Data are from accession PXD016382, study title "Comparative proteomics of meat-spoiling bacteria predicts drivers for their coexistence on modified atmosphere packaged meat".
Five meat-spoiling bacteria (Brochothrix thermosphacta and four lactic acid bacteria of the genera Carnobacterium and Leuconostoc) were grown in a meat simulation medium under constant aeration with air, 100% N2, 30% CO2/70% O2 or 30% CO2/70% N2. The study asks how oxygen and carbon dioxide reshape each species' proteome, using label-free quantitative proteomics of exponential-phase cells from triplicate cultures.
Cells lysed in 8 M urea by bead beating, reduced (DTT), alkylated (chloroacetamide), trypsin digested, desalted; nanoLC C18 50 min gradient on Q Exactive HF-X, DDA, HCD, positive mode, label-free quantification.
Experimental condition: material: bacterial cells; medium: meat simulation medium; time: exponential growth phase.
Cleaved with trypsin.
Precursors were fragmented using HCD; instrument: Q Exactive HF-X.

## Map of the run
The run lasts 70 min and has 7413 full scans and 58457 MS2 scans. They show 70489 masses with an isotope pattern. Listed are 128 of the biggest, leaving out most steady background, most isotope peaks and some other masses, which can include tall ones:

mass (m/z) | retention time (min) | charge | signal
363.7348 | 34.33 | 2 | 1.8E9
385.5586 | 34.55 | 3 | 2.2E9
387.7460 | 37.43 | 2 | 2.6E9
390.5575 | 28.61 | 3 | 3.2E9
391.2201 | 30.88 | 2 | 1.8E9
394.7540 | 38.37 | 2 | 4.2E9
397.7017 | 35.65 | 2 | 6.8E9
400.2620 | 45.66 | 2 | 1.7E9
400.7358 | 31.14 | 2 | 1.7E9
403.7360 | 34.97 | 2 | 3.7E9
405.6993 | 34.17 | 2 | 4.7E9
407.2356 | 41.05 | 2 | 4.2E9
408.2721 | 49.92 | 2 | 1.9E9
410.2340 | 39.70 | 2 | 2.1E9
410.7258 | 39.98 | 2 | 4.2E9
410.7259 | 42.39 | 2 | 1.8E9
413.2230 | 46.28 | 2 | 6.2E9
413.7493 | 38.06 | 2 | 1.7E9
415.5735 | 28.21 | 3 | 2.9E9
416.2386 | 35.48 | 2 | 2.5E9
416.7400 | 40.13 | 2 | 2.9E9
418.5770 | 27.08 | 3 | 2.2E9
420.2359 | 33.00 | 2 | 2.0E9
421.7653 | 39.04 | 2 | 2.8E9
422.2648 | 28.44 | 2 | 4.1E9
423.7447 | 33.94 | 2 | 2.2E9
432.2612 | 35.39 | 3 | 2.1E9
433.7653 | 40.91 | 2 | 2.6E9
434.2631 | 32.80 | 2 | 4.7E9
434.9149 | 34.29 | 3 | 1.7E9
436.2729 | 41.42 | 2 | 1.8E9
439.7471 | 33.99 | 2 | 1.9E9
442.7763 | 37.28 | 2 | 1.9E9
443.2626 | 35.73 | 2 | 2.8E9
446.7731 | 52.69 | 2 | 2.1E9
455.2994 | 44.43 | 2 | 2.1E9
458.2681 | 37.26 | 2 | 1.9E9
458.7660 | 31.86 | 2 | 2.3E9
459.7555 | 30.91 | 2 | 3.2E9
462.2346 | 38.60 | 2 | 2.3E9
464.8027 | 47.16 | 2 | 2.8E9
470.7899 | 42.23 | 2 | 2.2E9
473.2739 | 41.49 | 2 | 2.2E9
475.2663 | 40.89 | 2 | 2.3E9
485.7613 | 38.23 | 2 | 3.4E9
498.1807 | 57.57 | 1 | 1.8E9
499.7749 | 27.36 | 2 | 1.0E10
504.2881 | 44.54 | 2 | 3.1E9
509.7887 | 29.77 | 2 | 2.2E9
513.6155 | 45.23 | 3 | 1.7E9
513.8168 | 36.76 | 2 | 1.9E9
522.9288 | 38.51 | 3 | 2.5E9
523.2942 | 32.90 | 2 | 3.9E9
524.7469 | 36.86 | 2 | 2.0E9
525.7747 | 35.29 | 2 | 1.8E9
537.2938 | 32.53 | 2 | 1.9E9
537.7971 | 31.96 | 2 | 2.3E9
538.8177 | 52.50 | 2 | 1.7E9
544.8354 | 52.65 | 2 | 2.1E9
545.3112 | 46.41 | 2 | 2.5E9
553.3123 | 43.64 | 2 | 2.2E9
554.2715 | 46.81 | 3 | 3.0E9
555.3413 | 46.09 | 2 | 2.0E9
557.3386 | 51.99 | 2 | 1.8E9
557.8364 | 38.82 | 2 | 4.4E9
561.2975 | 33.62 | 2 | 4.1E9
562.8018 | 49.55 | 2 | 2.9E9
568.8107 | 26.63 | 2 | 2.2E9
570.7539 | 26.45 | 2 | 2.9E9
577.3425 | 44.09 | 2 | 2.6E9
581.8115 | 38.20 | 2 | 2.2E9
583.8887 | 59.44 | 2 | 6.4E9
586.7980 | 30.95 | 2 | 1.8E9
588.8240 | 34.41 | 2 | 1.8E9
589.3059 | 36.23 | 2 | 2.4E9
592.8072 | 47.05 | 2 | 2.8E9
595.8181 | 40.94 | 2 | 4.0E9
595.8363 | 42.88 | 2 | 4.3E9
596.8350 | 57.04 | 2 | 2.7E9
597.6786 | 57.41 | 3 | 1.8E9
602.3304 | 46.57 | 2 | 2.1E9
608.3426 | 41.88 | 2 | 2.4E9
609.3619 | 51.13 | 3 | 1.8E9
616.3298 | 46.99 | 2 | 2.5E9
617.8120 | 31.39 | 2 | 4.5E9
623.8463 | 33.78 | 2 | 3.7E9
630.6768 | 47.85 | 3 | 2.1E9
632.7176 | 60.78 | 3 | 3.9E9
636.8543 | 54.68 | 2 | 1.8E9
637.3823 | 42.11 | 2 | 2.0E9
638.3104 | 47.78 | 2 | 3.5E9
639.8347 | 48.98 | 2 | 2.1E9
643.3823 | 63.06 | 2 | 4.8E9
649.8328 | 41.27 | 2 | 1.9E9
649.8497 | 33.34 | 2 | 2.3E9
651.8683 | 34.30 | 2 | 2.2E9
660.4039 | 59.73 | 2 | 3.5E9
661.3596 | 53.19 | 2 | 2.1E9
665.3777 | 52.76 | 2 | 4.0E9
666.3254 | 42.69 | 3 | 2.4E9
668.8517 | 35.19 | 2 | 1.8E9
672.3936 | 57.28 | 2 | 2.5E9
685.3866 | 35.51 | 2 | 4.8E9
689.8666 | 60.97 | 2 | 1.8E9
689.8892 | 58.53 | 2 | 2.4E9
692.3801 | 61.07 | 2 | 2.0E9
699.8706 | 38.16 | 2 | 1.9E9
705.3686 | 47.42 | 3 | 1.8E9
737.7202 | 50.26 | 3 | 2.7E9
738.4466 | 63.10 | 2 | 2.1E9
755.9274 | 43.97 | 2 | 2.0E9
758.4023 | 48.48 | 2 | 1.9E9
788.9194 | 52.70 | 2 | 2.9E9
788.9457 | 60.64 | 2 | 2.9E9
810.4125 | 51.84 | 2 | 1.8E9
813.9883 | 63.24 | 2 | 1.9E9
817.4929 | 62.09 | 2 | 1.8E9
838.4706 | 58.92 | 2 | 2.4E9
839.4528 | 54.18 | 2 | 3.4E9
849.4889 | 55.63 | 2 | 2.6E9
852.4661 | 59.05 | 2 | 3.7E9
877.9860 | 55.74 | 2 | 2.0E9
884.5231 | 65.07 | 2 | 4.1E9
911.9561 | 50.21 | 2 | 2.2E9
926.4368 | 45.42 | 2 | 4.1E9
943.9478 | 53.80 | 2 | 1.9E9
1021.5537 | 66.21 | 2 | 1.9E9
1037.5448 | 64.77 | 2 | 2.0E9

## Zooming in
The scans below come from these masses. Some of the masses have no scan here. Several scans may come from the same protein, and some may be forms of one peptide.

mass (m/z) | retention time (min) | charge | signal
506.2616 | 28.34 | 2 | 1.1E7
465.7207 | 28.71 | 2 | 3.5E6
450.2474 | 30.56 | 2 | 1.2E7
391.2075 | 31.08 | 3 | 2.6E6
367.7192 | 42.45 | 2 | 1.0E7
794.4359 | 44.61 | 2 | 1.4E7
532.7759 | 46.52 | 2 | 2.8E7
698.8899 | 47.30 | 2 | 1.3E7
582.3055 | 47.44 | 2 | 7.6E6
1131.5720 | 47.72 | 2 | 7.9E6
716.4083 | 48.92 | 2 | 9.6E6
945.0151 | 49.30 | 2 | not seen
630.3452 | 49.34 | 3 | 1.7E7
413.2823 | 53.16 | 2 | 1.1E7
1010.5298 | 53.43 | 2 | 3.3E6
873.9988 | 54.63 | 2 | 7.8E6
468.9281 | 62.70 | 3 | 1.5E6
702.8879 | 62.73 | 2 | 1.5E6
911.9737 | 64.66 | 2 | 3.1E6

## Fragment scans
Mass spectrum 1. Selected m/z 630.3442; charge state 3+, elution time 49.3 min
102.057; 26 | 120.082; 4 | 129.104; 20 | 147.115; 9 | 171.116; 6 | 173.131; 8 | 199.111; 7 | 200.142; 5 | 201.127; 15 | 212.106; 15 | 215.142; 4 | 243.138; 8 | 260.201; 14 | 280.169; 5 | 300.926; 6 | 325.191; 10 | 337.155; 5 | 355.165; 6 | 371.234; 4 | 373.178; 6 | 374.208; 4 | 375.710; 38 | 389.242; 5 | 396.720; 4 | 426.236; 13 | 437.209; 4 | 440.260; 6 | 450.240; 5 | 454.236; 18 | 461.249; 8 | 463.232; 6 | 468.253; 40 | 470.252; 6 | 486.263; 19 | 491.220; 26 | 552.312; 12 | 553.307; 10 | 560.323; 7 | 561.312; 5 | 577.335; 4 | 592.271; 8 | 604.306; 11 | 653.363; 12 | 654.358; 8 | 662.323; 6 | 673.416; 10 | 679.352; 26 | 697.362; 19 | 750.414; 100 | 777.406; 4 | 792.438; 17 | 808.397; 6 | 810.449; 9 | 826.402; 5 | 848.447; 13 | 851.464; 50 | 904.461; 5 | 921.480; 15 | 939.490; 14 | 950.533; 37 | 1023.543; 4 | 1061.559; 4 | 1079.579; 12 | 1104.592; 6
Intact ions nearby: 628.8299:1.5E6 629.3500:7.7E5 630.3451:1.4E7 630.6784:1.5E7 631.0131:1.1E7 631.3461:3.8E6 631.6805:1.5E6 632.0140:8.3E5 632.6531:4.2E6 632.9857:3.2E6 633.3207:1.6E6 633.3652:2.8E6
Top candidate: EDKIPNLEVTPTYEIK (0.99)
Ion assignments: a1 (102.06); y1-H2O (129.10); y1 (147.12); internal TP-CO (171.12); internal VT-CO (173.13); internal TP (199.11); internal VT (201.13); internal PN (212.11); internal LE-CO (215.14); internal LE (243.14); y2 (260.20); internal IPN (325.19); b3-H2O (355.17); y3-H2O (371.23); b3 (373.18); y6 2+ (375.71); y3 (389.24); b7-H2O 2+ (396.72); y7 2+ (426.24); internal PNLE (454.24); b8-H2O 2+ (461.25); b4-H2O (468.25); b8 2+ (470.25); b4 (486.26); internal PTYE (491.22); y4 (552.31); internal PNLEV (553.31); internal PTYEI (604.31); y5 (653.36); internal PNLEVT (654.36); b6-H2O (679.35); b6 (697.36); y6 (750.41); b7-H2O (792.44); b7 (810.45); y7 (851.46); b8-H2O (921.48); b8 (939.49); y8 (950.53); y9-H2O (1061.56); y9 (1079.58)

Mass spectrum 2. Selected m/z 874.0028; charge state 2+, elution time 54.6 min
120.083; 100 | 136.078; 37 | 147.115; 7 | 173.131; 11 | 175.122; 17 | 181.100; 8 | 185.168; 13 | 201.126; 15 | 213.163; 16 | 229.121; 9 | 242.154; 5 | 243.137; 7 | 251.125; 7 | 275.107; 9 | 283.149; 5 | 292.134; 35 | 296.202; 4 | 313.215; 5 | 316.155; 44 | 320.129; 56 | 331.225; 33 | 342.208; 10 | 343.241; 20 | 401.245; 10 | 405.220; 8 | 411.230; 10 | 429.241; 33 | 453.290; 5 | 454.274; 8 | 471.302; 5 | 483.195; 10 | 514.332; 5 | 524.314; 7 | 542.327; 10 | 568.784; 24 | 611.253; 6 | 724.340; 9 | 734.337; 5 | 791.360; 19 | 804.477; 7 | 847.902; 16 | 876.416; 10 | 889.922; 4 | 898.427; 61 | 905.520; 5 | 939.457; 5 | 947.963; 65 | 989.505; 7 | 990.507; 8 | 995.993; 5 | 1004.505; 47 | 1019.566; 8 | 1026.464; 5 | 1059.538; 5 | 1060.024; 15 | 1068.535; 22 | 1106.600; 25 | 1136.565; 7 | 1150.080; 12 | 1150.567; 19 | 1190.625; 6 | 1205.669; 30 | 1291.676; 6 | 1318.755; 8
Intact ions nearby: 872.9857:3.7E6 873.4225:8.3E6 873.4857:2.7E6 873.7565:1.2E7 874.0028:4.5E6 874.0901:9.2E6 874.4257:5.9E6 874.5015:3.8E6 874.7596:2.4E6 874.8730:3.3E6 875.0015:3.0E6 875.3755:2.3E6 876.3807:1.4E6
Top candidate: SIDLIVSNTGYIQPVK (0.99)
Ion assignments: imm(Y) (136.08); y1 (147.12); a2 (173.13); b2 (201.13); b3 (316.16); internal IDL (342.21); y3 (343.24); a4 (401.25); internal YIQ (405.22); b4-H2O (411.23); b4 (429.24); y4-H2O (453.29); y4-NH3 (454.27); y4 (471.30); a5 (514.33); b5-H2O (524.31); b5 (542.33); y7 (804.48); y8 (905.52); y9 (1019.57); y10 (1106.60); y11 (1205.67); y12 (1318.76)

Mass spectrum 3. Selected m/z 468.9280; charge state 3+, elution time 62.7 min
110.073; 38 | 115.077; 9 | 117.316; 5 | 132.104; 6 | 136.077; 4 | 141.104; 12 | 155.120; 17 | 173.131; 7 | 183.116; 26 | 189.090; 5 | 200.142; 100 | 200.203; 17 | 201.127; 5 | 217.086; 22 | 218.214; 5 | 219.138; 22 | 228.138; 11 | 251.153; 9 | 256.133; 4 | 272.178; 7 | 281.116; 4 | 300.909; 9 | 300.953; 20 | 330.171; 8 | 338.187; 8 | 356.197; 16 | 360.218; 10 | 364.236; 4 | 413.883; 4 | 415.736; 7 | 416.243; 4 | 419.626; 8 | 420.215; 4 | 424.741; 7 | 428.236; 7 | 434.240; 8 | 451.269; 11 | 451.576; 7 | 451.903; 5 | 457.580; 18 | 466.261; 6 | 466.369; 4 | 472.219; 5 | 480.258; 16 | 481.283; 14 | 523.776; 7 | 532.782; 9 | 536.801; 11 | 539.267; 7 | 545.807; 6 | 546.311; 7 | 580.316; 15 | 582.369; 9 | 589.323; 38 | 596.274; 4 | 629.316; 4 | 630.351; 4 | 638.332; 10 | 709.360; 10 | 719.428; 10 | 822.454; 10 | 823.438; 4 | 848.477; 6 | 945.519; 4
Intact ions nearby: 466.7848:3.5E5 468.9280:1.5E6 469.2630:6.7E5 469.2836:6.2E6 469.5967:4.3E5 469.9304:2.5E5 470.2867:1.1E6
Top candidate: NLSELEHLLHSI (0.99)
Ion assignments: imm(H) (110.07); y1 (132.10); internal SE-CO (189.09); a2 (200.14); y2-H2O (201.13); internal SE (217.09); y2 (219.14); b2 (228.14); internal HL (251.15); internal LSE (330.17); y3-H2O (338.19); y3 (356.20); y6 2+ (360.22); y7-H2O 2+ (415.74); y7 2+ (424.74); y4-H2O (451.27); y8 2+ (481.28); y9-H2O 2+ (536.80); y9 2+ (545.81); y9 2+ M+1 (546.31); y10-H2O 2+ (580.32); y5 (582.37); y10 2+ (589.32); y6 (719.43); y7 (848.48)

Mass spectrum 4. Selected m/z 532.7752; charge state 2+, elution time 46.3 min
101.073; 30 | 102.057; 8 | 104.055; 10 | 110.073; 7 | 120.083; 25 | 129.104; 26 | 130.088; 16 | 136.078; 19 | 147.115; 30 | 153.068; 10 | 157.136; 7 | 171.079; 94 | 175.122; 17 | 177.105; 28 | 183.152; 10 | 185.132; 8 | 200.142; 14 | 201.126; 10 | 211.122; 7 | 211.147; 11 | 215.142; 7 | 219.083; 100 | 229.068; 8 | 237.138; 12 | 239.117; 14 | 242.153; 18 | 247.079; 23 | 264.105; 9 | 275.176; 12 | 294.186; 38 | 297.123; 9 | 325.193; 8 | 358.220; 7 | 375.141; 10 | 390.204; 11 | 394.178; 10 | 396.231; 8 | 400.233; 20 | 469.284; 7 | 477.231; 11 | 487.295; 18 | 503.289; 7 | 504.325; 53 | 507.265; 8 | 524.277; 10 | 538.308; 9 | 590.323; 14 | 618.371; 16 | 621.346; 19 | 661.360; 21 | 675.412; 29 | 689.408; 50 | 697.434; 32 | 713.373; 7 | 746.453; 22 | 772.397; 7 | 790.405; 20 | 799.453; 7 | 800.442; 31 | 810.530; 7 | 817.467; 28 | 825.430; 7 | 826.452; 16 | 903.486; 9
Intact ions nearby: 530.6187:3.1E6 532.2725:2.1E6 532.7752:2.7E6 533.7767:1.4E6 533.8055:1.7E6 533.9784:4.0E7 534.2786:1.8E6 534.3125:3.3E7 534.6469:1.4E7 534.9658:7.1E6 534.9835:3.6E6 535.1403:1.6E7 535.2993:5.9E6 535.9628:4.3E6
Top candidate: unassigned

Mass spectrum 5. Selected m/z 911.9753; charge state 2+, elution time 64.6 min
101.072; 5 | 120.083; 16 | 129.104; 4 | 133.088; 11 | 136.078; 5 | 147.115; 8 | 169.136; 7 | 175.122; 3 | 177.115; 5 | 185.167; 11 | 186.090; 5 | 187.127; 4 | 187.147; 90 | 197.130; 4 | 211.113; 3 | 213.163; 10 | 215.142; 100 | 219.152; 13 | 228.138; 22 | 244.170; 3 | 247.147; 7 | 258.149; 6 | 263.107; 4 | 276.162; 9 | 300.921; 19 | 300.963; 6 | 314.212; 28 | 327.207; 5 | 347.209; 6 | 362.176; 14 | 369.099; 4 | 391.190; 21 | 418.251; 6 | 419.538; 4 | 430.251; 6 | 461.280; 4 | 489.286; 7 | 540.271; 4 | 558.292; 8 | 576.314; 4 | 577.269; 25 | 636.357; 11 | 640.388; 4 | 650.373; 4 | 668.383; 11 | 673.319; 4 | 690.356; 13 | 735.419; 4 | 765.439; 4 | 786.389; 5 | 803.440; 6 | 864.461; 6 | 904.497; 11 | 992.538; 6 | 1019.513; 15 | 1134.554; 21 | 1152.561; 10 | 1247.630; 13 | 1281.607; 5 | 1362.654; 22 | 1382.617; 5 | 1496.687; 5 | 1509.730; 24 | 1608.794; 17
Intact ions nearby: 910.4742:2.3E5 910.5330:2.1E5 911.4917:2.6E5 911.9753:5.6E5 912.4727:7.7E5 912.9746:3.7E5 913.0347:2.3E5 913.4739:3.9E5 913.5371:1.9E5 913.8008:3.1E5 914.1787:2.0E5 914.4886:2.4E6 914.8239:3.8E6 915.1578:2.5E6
Top candidate: TIVFDLDDTLLWDEK (0.99)
Ion assignments: imm(F) (120.08); y1-H2O (129.10); y1 (147.12); internal IV-CO (185.17); a2 (187.15); b2-H2O (197.13); internal IV (213.16); b2 (215.14); internal VF-CO (219.15); internal VF (247.15); y2-H2O (258.15); internal FD (263.11); y2 (276.16); b3 (314.21); internal VFD (362.18); y3 (391.19); b4 (461.28); b5-H2O (558.29); b5 (576.31); y4 (577.27); y5-NH3 (673.32); y5 (690.36); y6 (803.44); y7 (904.50); y8 (1019.51); y9 (1134.55); y10 (1247.63); y11 (1362.65); y12 (1509.73); y13 (1608.79)

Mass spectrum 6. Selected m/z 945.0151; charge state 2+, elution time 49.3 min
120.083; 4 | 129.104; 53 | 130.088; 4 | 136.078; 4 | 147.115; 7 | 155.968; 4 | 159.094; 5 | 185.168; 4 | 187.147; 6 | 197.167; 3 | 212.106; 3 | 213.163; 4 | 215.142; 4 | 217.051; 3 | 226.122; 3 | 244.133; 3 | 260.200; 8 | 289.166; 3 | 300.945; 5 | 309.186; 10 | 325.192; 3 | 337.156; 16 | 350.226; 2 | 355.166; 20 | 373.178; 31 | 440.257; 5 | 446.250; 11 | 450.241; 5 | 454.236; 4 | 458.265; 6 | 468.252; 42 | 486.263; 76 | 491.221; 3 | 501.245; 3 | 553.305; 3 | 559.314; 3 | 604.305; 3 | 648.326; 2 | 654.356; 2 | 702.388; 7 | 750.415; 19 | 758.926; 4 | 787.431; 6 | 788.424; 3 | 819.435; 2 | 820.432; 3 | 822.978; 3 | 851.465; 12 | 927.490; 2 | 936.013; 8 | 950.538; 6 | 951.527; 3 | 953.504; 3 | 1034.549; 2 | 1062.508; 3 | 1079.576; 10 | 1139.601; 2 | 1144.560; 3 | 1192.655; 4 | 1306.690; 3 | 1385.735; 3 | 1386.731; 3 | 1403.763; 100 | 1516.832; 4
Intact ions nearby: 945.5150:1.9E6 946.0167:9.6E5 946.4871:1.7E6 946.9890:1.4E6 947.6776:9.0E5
The same neutral mass as scan 1, in a different charge state and at about the same time. The peaks in common include scan 1's b3, b4, y1, y2, y6, y7, y8 and y9.
Top candidate: EDKIPNLEVTPTYEIK (0.99)
Ion assignments: y1-H2O (129.10); y1-NH3 (130.09); imm(Y) (136.08); y1 (147.12); internal PN (212.11); internal DK (244.13); y2 (260.20); internal IPN (325.19); b3-H2O (355.17); b3 (373.18); internal PNLE (454.24); a4 (458.27); b4-H2O (468.25); b4 (486.26); internal PTYE (491.22); internal PNLEV (553.31); internal PTYEI (604.31); internal PNLEVT (654.36); y12 2+ (702.39); y6 (750.42); y13 2+ (758.93); y14 2+ (822.98); y7 (851.47); prec-H2O 2+ (936.01); y8 (950.54); y9 (1079.58); b10 (1139.60); y10 (1192.66); y11 (1306.69); y12-H2O (1385.74); y12-NH3 (1386.73); y12 (1403.76); y13 (1516.83)

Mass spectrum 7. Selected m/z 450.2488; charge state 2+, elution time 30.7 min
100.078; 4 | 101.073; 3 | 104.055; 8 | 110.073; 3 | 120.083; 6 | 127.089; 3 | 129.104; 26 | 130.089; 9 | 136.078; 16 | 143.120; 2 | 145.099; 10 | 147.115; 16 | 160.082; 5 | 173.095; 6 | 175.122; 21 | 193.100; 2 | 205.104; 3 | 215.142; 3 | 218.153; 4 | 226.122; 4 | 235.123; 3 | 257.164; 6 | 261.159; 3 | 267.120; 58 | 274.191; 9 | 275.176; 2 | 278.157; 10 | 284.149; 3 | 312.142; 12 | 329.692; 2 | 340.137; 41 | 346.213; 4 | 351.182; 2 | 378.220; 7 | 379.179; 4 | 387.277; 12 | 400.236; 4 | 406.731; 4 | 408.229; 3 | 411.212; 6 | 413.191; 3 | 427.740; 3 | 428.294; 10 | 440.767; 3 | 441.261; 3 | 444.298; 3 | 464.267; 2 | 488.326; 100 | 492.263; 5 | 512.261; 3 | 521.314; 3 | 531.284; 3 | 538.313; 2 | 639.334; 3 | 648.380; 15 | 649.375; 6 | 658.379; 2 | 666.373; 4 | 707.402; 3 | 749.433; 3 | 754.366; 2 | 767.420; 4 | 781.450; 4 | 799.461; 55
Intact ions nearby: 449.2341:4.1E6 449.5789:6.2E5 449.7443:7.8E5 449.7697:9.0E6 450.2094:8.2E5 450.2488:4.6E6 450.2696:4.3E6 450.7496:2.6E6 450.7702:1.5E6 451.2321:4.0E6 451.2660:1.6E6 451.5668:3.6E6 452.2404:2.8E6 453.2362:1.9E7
Top candidate: SGPHIFNK (0.90)
Ion assignments: imm(H) (110.07); imm(F) (120.08); y1-H2O (129.10); y1-NH3 (130.09); y1 (147.12); y2 (261.16); y5 2+ (329.69); a4 (351.18); y6 2+ (378.22); b4 (379.18); y7 2+ (406.73); y3 (408.23); a5 (464.27); b5 (492.26); y4 (521.31); b6 (639.33); y5 (658.38)

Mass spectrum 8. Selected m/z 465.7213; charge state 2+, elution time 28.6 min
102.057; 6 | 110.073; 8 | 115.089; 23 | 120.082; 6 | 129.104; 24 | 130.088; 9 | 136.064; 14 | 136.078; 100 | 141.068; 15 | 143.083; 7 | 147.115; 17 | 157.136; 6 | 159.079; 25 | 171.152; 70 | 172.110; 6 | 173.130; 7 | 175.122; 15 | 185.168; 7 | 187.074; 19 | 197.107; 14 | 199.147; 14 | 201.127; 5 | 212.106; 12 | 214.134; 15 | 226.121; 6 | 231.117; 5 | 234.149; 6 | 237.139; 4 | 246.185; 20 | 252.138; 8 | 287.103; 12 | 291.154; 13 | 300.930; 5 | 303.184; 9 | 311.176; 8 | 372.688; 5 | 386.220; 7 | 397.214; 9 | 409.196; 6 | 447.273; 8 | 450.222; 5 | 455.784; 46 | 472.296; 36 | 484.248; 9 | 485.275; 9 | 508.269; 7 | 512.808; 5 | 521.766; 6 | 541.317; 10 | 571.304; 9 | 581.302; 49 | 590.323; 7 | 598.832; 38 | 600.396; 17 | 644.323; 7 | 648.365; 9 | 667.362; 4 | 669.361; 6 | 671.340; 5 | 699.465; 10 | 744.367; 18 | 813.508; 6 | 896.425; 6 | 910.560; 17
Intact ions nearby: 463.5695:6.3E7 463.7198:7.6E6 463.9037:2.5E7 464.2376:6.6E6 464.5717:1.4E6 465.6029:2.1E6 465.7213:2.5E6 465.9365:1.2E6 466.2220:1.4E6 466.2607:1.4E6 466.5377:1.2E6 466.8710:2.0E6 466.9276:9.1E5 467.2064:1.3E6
Top candidate: GEYPSYSK (0.99)
Ion assignments: imm(E) (102.06); y1-H2O (129.10); y1-NH3 (130.09); imm(Y) (136.08); y1 (147.12); a2 (159.08); b2 (187.07); y2 (234.15); y5 2+ (291.15); y6 2+ (372.69); y3 (397.21); y4 (484.25); y5 (581.30); y6 (744.37)

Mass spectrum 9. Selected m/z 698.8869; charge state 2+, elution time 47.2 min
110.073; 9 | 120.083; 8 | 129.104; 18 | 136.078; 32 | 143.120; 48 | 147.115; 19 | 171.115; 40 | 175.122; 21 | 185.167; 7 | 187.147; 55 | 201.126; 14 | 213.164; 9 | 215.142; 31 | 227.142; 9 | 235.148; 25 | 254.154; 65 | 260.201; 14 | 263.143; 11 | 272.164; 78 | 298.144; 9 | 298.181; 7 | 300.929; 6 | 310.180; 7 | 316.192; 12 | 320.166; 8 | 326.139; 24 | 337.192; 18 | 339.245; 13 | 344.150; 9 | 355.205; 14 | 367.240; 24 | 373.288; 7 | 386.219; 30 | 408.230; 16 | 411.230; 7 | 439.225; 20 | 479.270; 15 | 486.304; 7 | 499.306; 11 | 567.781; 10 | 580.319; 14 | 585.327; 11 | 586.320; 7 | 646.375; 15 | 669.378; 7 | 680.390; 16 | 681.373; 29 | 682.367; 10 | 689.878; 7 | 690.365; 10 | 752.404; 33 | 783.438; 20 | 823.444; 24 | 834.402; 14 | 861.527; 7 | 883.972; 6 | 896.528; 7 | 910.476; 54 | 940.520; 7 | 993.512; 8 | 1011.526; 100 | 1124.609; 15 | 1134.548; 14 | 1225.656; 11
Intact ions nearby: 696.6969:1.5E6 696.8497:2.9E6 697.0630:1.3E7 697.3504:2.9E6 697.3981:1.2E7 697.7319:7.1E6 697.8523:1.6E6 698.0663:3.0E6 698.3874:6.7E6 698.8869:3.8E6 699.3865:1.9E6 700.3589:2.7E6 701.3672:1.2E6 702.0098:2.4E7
Top candidate: DLNGTIHFIPNR (0.90)
Ion assignments: imm(H) (110.07); imm(F) (120.08); y1 (175.12); a2 (201.13); internal GTI-H2O (254.15); internal GTI (272.16); b3-NH3 (326.14); y3 (386.22); y4 (499.31); y5 (646.38); prec-H2O 2+ (689.88); prec-NH3 2+ (690.37); y6 (783.44); y7 (896.53); b9 (1011.53)

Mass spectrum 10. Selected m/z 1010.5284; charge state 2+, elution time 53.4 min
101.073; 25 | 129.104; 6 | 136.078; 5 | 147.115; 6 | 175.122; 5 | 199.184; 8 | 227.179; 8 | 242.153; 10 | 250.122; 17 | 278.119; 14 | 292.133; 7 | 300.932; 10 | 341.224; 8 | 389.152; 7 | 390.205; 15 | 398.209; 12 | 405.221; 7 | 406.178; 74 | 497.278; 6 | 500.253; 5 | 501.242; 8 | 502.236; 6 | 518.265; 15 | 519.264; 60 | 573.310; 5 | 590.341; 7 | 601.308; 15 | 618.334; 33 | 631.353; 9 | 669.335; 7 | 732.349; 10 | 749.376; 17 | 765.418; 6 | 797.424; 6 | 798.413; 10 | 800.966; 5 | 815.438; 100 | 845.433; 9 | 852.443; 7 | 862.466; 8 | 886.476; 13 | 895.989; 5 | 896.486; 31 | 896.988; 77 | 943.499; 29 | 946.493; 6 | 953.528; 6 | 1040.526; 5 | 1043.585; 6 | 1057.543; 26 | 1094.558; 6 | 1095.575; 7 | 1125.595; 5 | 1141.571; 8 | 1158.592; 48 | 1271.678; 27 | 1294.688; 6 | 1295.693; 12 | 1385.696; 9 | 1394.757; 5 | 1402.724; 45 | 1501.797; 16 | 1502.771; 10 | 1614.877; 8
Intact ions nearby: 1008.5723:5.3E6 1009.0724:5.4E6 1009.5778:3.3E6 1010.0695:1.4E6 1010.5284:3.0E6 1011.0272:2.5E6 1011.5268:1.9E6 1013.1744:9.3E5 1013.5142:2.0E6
Top candidate: NYQLVMLTNGAPSLQNEK (0.99)
Ion assignments: imm(Q) (101.07); y1-H2O (129.10); imm(Y) (136.08); y1 (147.12); internal QL (242.15); a2 (250.12); b2 (278.12); internal YQ (292.13); internal QLV (341.22); b3-NH3 (389.15); y3 (390.21); internal YQL (405.22); b3 (406.18); y4-H2O (500.25); y4-NH3 (501.24); b4-NH3 (502.24); y4 (518.27); b4 (519.26); a5 (590.34); b5-NH3 (601.31); b5 (618.33); y5 (631.35); internal PSLQNE (669.34); b6-NH3 (732.35); b6 (749.38); y7-H2O (797.42); y7-NH3 (798.41); y7 (815.44); b7-NH3 (845.43); b7 (862.47); y8 (886.48); y9 (943.50); b8-NH3 (946.49); y10-NH3 (1040.53); y10 (1057.54); y11-NH3 (1141.57); y11 (1158.59); y12 (1271.68); y13-NH3 (1385.70); y13 (1402.72); y14 (1501.80); y15 (1614.88)

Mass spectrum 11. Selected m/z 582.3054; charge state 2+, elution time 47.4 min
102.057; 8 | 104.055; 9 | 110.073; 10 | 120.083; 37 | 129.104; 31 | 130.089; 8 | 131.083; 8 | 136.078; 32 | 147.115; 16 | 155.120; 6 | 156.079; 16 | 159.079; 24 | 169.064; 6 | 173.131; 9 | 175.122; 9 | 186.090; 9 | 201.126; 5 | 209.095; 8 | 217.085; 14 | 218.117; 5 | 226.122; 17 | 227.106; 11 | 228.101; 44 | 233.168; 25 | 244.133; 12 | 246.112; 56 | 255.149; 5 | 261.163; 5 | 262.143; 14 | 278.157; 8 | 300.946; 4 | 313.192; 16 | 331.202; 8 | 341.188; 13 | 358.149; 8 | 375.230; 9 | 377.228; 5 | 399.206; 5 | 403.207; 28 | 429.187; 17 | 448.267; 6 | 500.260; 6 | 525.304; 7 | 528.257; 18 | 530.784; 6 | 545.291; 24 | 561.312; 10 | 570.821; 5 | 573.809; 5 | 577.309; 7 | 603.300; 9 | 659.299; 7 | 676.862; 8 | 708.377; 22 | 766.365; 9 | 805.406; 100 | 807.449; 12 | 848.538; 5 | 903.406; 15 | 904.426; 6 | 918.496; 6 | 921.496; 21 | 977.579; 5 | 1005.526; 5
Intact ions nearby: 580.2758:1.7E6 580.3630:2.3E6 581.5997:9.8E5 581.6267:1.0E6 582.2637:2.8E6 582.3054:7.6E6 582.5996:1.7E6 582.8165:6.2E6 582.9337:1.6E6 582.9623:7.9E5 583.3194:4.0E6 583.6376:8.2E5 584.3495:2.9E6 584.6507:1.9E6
Top candidate: TGSLPMEAVMK (0.99)
Ion assignments: imm(E) (102.06); imm(M) (104.06); y1-H2O (129.10); y1-NH3 (130.09); a2 (131.08); y1 (147.12); b2 (159.08); a3 (218.12); b3-H2O (228.10); b3 (246.11); y2 (278.16); b4-H2O (341.19); internal PME (358.15); y3 (377.23); y7 2+ (403.21); internal PMEA (429.19); y4 (448.27); internal PMEAV (528.26); y5 (577.31); internal PMEAVM (659.30); y7 (805.41); y8 (918.50); y9 (1005.53)

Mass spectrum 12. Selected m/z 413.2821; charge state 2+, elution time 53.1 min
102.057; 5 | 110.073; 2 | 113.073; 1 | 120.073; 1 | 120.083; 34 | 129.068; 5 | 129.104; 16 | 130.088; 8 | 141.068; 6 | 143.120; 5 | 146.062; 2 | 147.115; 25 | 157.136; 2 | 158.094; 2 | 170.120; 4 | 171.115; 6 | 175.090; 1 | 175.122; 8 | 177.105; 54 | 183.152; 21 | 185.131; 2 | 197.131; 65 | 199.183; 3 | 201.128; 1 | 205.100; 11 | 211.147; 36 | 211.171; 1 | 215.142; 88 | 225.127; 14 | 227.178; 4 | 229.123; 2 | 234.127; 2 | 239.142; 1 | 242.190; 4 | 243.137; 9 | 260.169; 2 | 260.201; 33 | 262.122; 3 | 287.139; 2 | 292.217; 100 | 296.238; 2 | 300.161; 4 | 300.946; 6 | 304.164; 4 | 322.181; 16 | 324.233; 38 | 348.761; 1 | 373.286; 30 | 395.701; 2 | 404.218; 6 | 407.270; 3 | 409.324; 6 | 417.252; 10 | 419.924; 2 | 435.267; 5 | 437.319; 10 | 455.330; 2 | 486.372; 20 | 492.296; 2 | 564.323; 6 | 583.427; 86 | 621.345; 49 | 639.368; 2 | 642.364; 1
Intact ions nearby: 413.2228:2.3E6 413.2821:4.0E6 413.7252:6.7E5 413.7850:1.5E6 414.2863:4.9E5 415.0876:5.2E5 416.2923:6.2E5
Top candidate: ELPLILK (0.99)
Ion assignments: a1 (102.06); y1-H2O (129.10); y1-NH3 (130.09); y1 (147.12); internal LP-CO (183.15); internal LI-CO (199.18); internal LP (211.15); a2 (215.14); b2-H2O (225.13); internal LI (227.18); y2-H2O (242.19); b2 (243.14); y2 (260.20); y5 2+ (292.22); b3-H2O (322.18); internal LPL (324.23); y6 2+ (348.76); y3 (373.29); b4-H2O (435.27); internal LPLI (437.32); y4 (486.37); y5 (583.43)
Another precursor seems to contribute: GFGFIER, charge 2, m/z 413.22; its peaks: y1 (175.12); b2 (205.10); b3 (262.12); y2 (304.16); y3 (417.25); y4 (564.32); y5 (621.35)

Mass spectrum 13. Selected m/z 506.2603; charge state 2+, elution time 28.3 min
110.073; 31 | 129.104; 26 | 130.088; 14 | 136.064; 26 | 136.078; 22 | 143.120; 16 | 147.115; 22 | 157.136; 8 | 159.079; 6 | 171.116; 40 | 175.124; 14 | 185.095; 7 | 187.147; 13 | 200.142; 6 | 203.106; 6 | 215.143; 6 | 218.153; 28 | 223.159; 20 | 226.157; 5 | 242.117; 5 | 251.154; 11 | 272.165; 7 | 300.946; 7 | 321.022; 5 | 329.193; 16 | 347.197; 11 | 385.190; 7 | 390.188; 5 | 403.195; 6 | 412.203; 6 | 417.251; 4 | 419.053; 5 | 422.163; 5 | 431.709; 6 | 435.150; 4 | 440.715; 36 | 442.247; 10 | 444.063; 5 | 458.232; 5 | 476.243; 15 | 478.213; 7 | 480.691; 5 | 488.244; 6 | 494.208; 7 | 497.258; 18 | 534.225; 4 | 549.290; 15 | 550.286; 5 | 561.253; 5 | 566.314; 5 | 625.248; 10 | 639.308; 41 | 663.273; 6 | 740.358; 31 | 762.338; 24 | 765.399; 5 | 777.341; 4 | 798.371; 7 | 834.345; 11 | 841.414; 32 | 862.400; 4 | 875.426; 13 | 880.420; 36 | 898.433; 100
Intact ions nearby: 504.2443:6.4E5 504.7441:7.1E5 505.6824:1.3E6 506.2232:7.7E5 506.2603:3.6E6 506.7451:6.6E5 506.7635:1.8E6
Top candidate: IGTTYEEAK (0.99)
Ion assignments: y1-H2O (129.10); y1-NH3 (130.09); imm(Y) (136.08); a2 (143.12); y1 (147.12); internal GT (159.08); b2 (171.12); internal TT-H2O (185.10); y2-H2O (200.14); internal TT (203.11); y2 (218.15); b3 (272.17); y3 (347.20); y7-H2O 2+ (412.20); internal YEE (422.16); y8-H2O 2+ (440.72); y4-H2O (458.23); y4 (476.24); prec-H2O 2+ (497.26); y5 (639.31); y6 (740.36); y7 (841.41); y8-H2O (880.42); y8 (898.43)

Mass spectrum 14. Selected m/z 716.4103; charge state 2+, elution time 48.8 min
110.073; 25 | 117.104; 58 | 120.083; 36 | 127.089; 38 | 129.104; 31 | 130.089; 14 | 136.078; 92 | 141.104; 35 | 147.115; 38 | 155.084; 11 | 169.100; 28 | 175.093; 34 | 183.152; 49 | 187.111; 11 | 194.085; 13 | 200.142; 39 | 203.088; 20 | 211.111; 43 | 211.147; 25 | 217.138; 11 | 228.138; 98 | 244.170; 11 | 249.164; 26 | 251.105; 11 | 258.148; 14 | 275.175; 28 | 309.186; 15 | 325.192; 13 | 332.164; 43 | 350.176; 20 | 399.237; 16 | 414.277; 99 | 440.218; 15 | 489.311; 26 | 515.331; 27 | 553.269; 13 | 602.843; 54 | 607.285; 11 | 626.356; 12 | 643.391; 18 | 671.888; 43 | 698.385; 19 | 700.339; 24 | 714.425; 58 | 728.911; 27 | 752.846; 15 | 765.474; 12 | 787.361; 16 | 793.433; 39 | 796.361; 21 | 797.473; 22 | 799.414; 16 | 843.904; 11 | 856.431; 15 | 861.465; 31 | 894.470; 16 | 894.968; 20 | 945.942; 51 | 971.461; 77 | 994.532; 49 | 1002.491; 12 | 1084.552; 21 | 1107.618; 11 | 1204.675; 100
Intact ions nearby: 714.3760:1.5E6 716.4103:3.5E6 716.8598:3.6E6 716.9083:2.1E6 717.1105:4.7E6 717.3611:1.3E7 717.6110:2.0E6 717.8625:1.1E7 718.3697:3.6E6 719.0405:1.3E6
Top candidate: VQPINDYITLQK (0.99)
Ion assignments: y1-H2O (129.10); y1-NH3 (130.09); imm(Y) (136.08); y1 (147.12); a2 (200.14); b2-NH3 (211.11); b2 (228.14); y2-NH3 (258.15); y2 (275.18); b3 (325.19); internal PIND (440.22); y4 (489.31); y10 2+ (602.84); y8 (994.53); y9 (1107.62); y10 (1204.68)
Another precursor seems to contribute: VSYINGVFYDQK, charge 2, m/z 716.87; its peaks: b2 (187.11); b3 (350.18); y4 (553.27); y5 (700.34); y6 (799.41); y7 (856.43)

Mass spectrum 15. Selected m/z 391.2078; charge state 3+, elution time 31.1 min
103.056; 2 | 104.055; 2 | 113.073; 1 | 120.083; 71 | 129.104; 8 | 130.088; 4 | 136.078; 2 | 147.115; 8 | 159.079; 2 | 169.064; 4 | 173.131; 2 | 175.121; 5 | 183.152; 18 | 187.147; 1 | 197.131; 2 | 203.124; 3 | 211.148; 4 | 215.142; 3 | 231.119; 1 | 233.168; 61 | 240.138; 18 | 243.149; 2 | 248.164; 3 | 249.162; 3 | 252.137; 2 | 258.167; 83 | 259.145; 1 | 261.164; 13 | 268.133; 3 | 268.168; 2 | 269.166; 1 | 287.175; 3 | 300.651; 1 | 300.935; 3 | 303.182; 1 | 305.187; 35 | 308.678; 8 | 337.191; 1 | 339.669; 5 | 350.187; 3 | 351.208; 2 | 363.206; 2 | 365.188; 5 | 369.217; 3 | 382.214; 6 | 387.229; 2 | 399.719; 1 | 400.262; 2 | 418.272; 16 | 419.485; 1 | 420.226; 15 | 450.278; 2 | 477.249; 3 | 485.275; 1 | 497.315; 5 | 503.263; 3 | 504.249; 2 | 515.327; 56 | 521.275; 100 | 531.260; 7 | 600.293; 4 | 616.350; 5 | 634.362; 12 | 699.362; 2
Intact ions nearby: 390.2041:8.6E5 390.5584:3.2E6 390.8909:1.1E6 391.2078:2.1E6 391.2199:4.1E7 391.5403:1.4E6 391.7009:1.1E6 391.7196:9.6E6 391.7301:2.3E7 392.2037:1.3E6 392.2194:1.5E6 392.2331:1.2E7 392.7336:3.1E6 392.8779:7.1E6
Top candidate: EIMVVSNHSR (0.90)
Ion assignments: imm(M) (104.06); y1 (175.12); a2 (215.14); y5 2+ (300.65); y6 2+ (350.19); y7 2+ (399.72); y5 (600.29); y6 (699.36)
Another precursor seems to contribute: FLTGSTR, charge 2, m/z 391.22; its peaks: b2 (261.16); y3 (363.21); y4 (420.23); y5 (521.28); y6 (634.36)

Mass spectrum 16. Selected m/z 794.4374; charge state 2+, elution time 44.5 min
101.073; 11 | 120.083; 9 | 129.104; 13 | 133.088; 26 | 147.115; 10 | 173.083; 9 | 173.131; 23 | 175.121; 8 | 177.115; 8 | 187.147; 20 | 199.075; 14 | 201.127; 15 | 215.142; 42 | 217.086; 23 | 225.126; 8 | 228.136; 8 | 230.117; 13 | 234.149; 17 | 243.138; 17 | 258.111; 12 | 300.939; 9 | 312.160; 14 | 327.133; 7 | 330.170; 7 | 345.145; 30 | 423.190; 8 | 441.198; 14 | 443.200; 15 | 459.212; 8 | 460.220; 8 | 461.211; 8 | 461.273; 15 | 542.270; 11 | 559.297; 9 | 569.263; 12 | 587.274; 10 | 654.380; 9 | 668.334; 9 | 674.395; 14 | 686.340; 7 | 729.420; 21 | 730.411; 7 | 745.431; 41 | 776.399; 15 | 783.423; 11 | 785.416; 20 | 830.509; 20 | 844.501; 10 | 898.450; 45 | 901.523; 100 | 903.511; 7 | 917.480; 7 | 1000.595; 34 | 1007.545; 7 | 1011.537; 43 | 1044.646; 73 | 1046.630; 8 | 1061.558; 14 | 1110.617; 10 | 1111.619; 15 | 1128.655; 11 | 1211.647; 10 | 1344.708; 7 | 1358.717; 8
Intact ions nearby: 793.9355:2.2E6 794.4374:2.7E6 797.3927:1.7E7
Top candidate: ELSEQVGVANVNLSK isolated at M+1 (0.99)
Ion assignments: imm(Q) (101.07); y1-H2O (129.10); y1 (147.12); internal LS-CO (173.13); internal SE-H2O (199.08); internal LS (201.13); a2 (215.14); internal SE (217.09); b2-H2O (225.13); internal QV (228.14); internal EQ-CO (230.12); y2 (234.15); b2 (243.14); internal EQ (258.11); b3-H2O (312.16); internal SEQ-H2O (327.13); b3 (330.17); internal SEQ (345.15); b4-H2O (441.20); b4 (459.21); y4 (461.27); b5-H2O (569.26); b5 (587.27); b6-H2O (668.33); y6 (674.40); b6 (686.34); y14 2+ (729.42); y7 (745.43); prec-NH3 2+ (785.42); y8 (844.50); y9 (901.52); y10 (1000.60); y11-NH3 (1111.62); y11 (1128.66)

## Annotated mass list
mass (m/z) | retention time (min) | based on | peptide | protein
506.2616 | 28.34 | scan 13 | IGTTYEEAK | buk
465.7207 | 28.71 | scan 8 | GEYPSYSK | 6-phospho-beta-glucosidase (A0A1D2KK68)
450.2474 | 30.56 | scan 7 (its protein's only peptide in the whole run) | SGPHIFNK | 30S ribosomal protein S9 (A0A2X0QFT7) (rests on one peptide)
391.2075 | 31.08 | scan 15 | EIMVVSNHSR | mscT
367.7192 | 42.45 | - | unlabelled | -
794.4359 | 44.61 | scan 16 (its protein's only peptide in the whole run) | ELSEQVGVANVNLSK isolated at M+1 | yozG (rests on one peptide)
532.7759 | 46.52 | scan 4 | unlabelled | -
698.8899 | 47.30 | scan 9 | DLNGTIHFIPNR | mscT
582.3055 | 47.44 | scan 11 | TGSLPMEAVMK | buk
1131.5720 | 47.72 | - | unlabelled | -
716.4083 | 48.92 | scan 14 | VQPINDYITLQK | buk
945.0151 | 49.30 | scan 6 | EDKIPNLEVTPTYEIK | ysaA
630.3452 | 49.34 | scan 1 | EDKIPNLEVTPTYEIK | ysaA
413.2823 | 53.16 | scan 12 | ELPLILK | buk
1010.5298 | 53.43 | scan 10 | NYQLVMLTNGAPSLQNEK | ysaA
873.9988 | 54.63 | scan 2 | SIDLIVSNTGYIQPVK | buk
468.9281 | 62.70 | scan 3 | NLSELEHLLHSI | ysaA
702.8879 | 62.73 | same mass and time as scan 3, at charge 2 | NLSELEHLLHSI | ysaA
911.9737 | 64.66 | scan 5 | TIVFDLDDTLLWDEK | ysaA

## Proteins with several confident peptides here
- Scans 1, 3, 5, 6 and 10: 4 peptides of Phosphoserine phosphatase (ysaA, A0A2X0RUT0). These scans cover residues 5-19, 147-164 and 235-262 of its 262 residues.
- Scans 2, 11, 12, 13 and 14: 5 peptides of Probable butyrate kinase (buk, A0A2X0QIZ3). These scans cover residues 45-56, 78-93, 180-188, 226-236 and 247-253 of its 373 residues.
- Scans 9 and 15: 2 peptides of Mechanosensitive ion channel family protein (mscT, A0A291BZ52). These scans cover residues 170-191 of its 292 residues.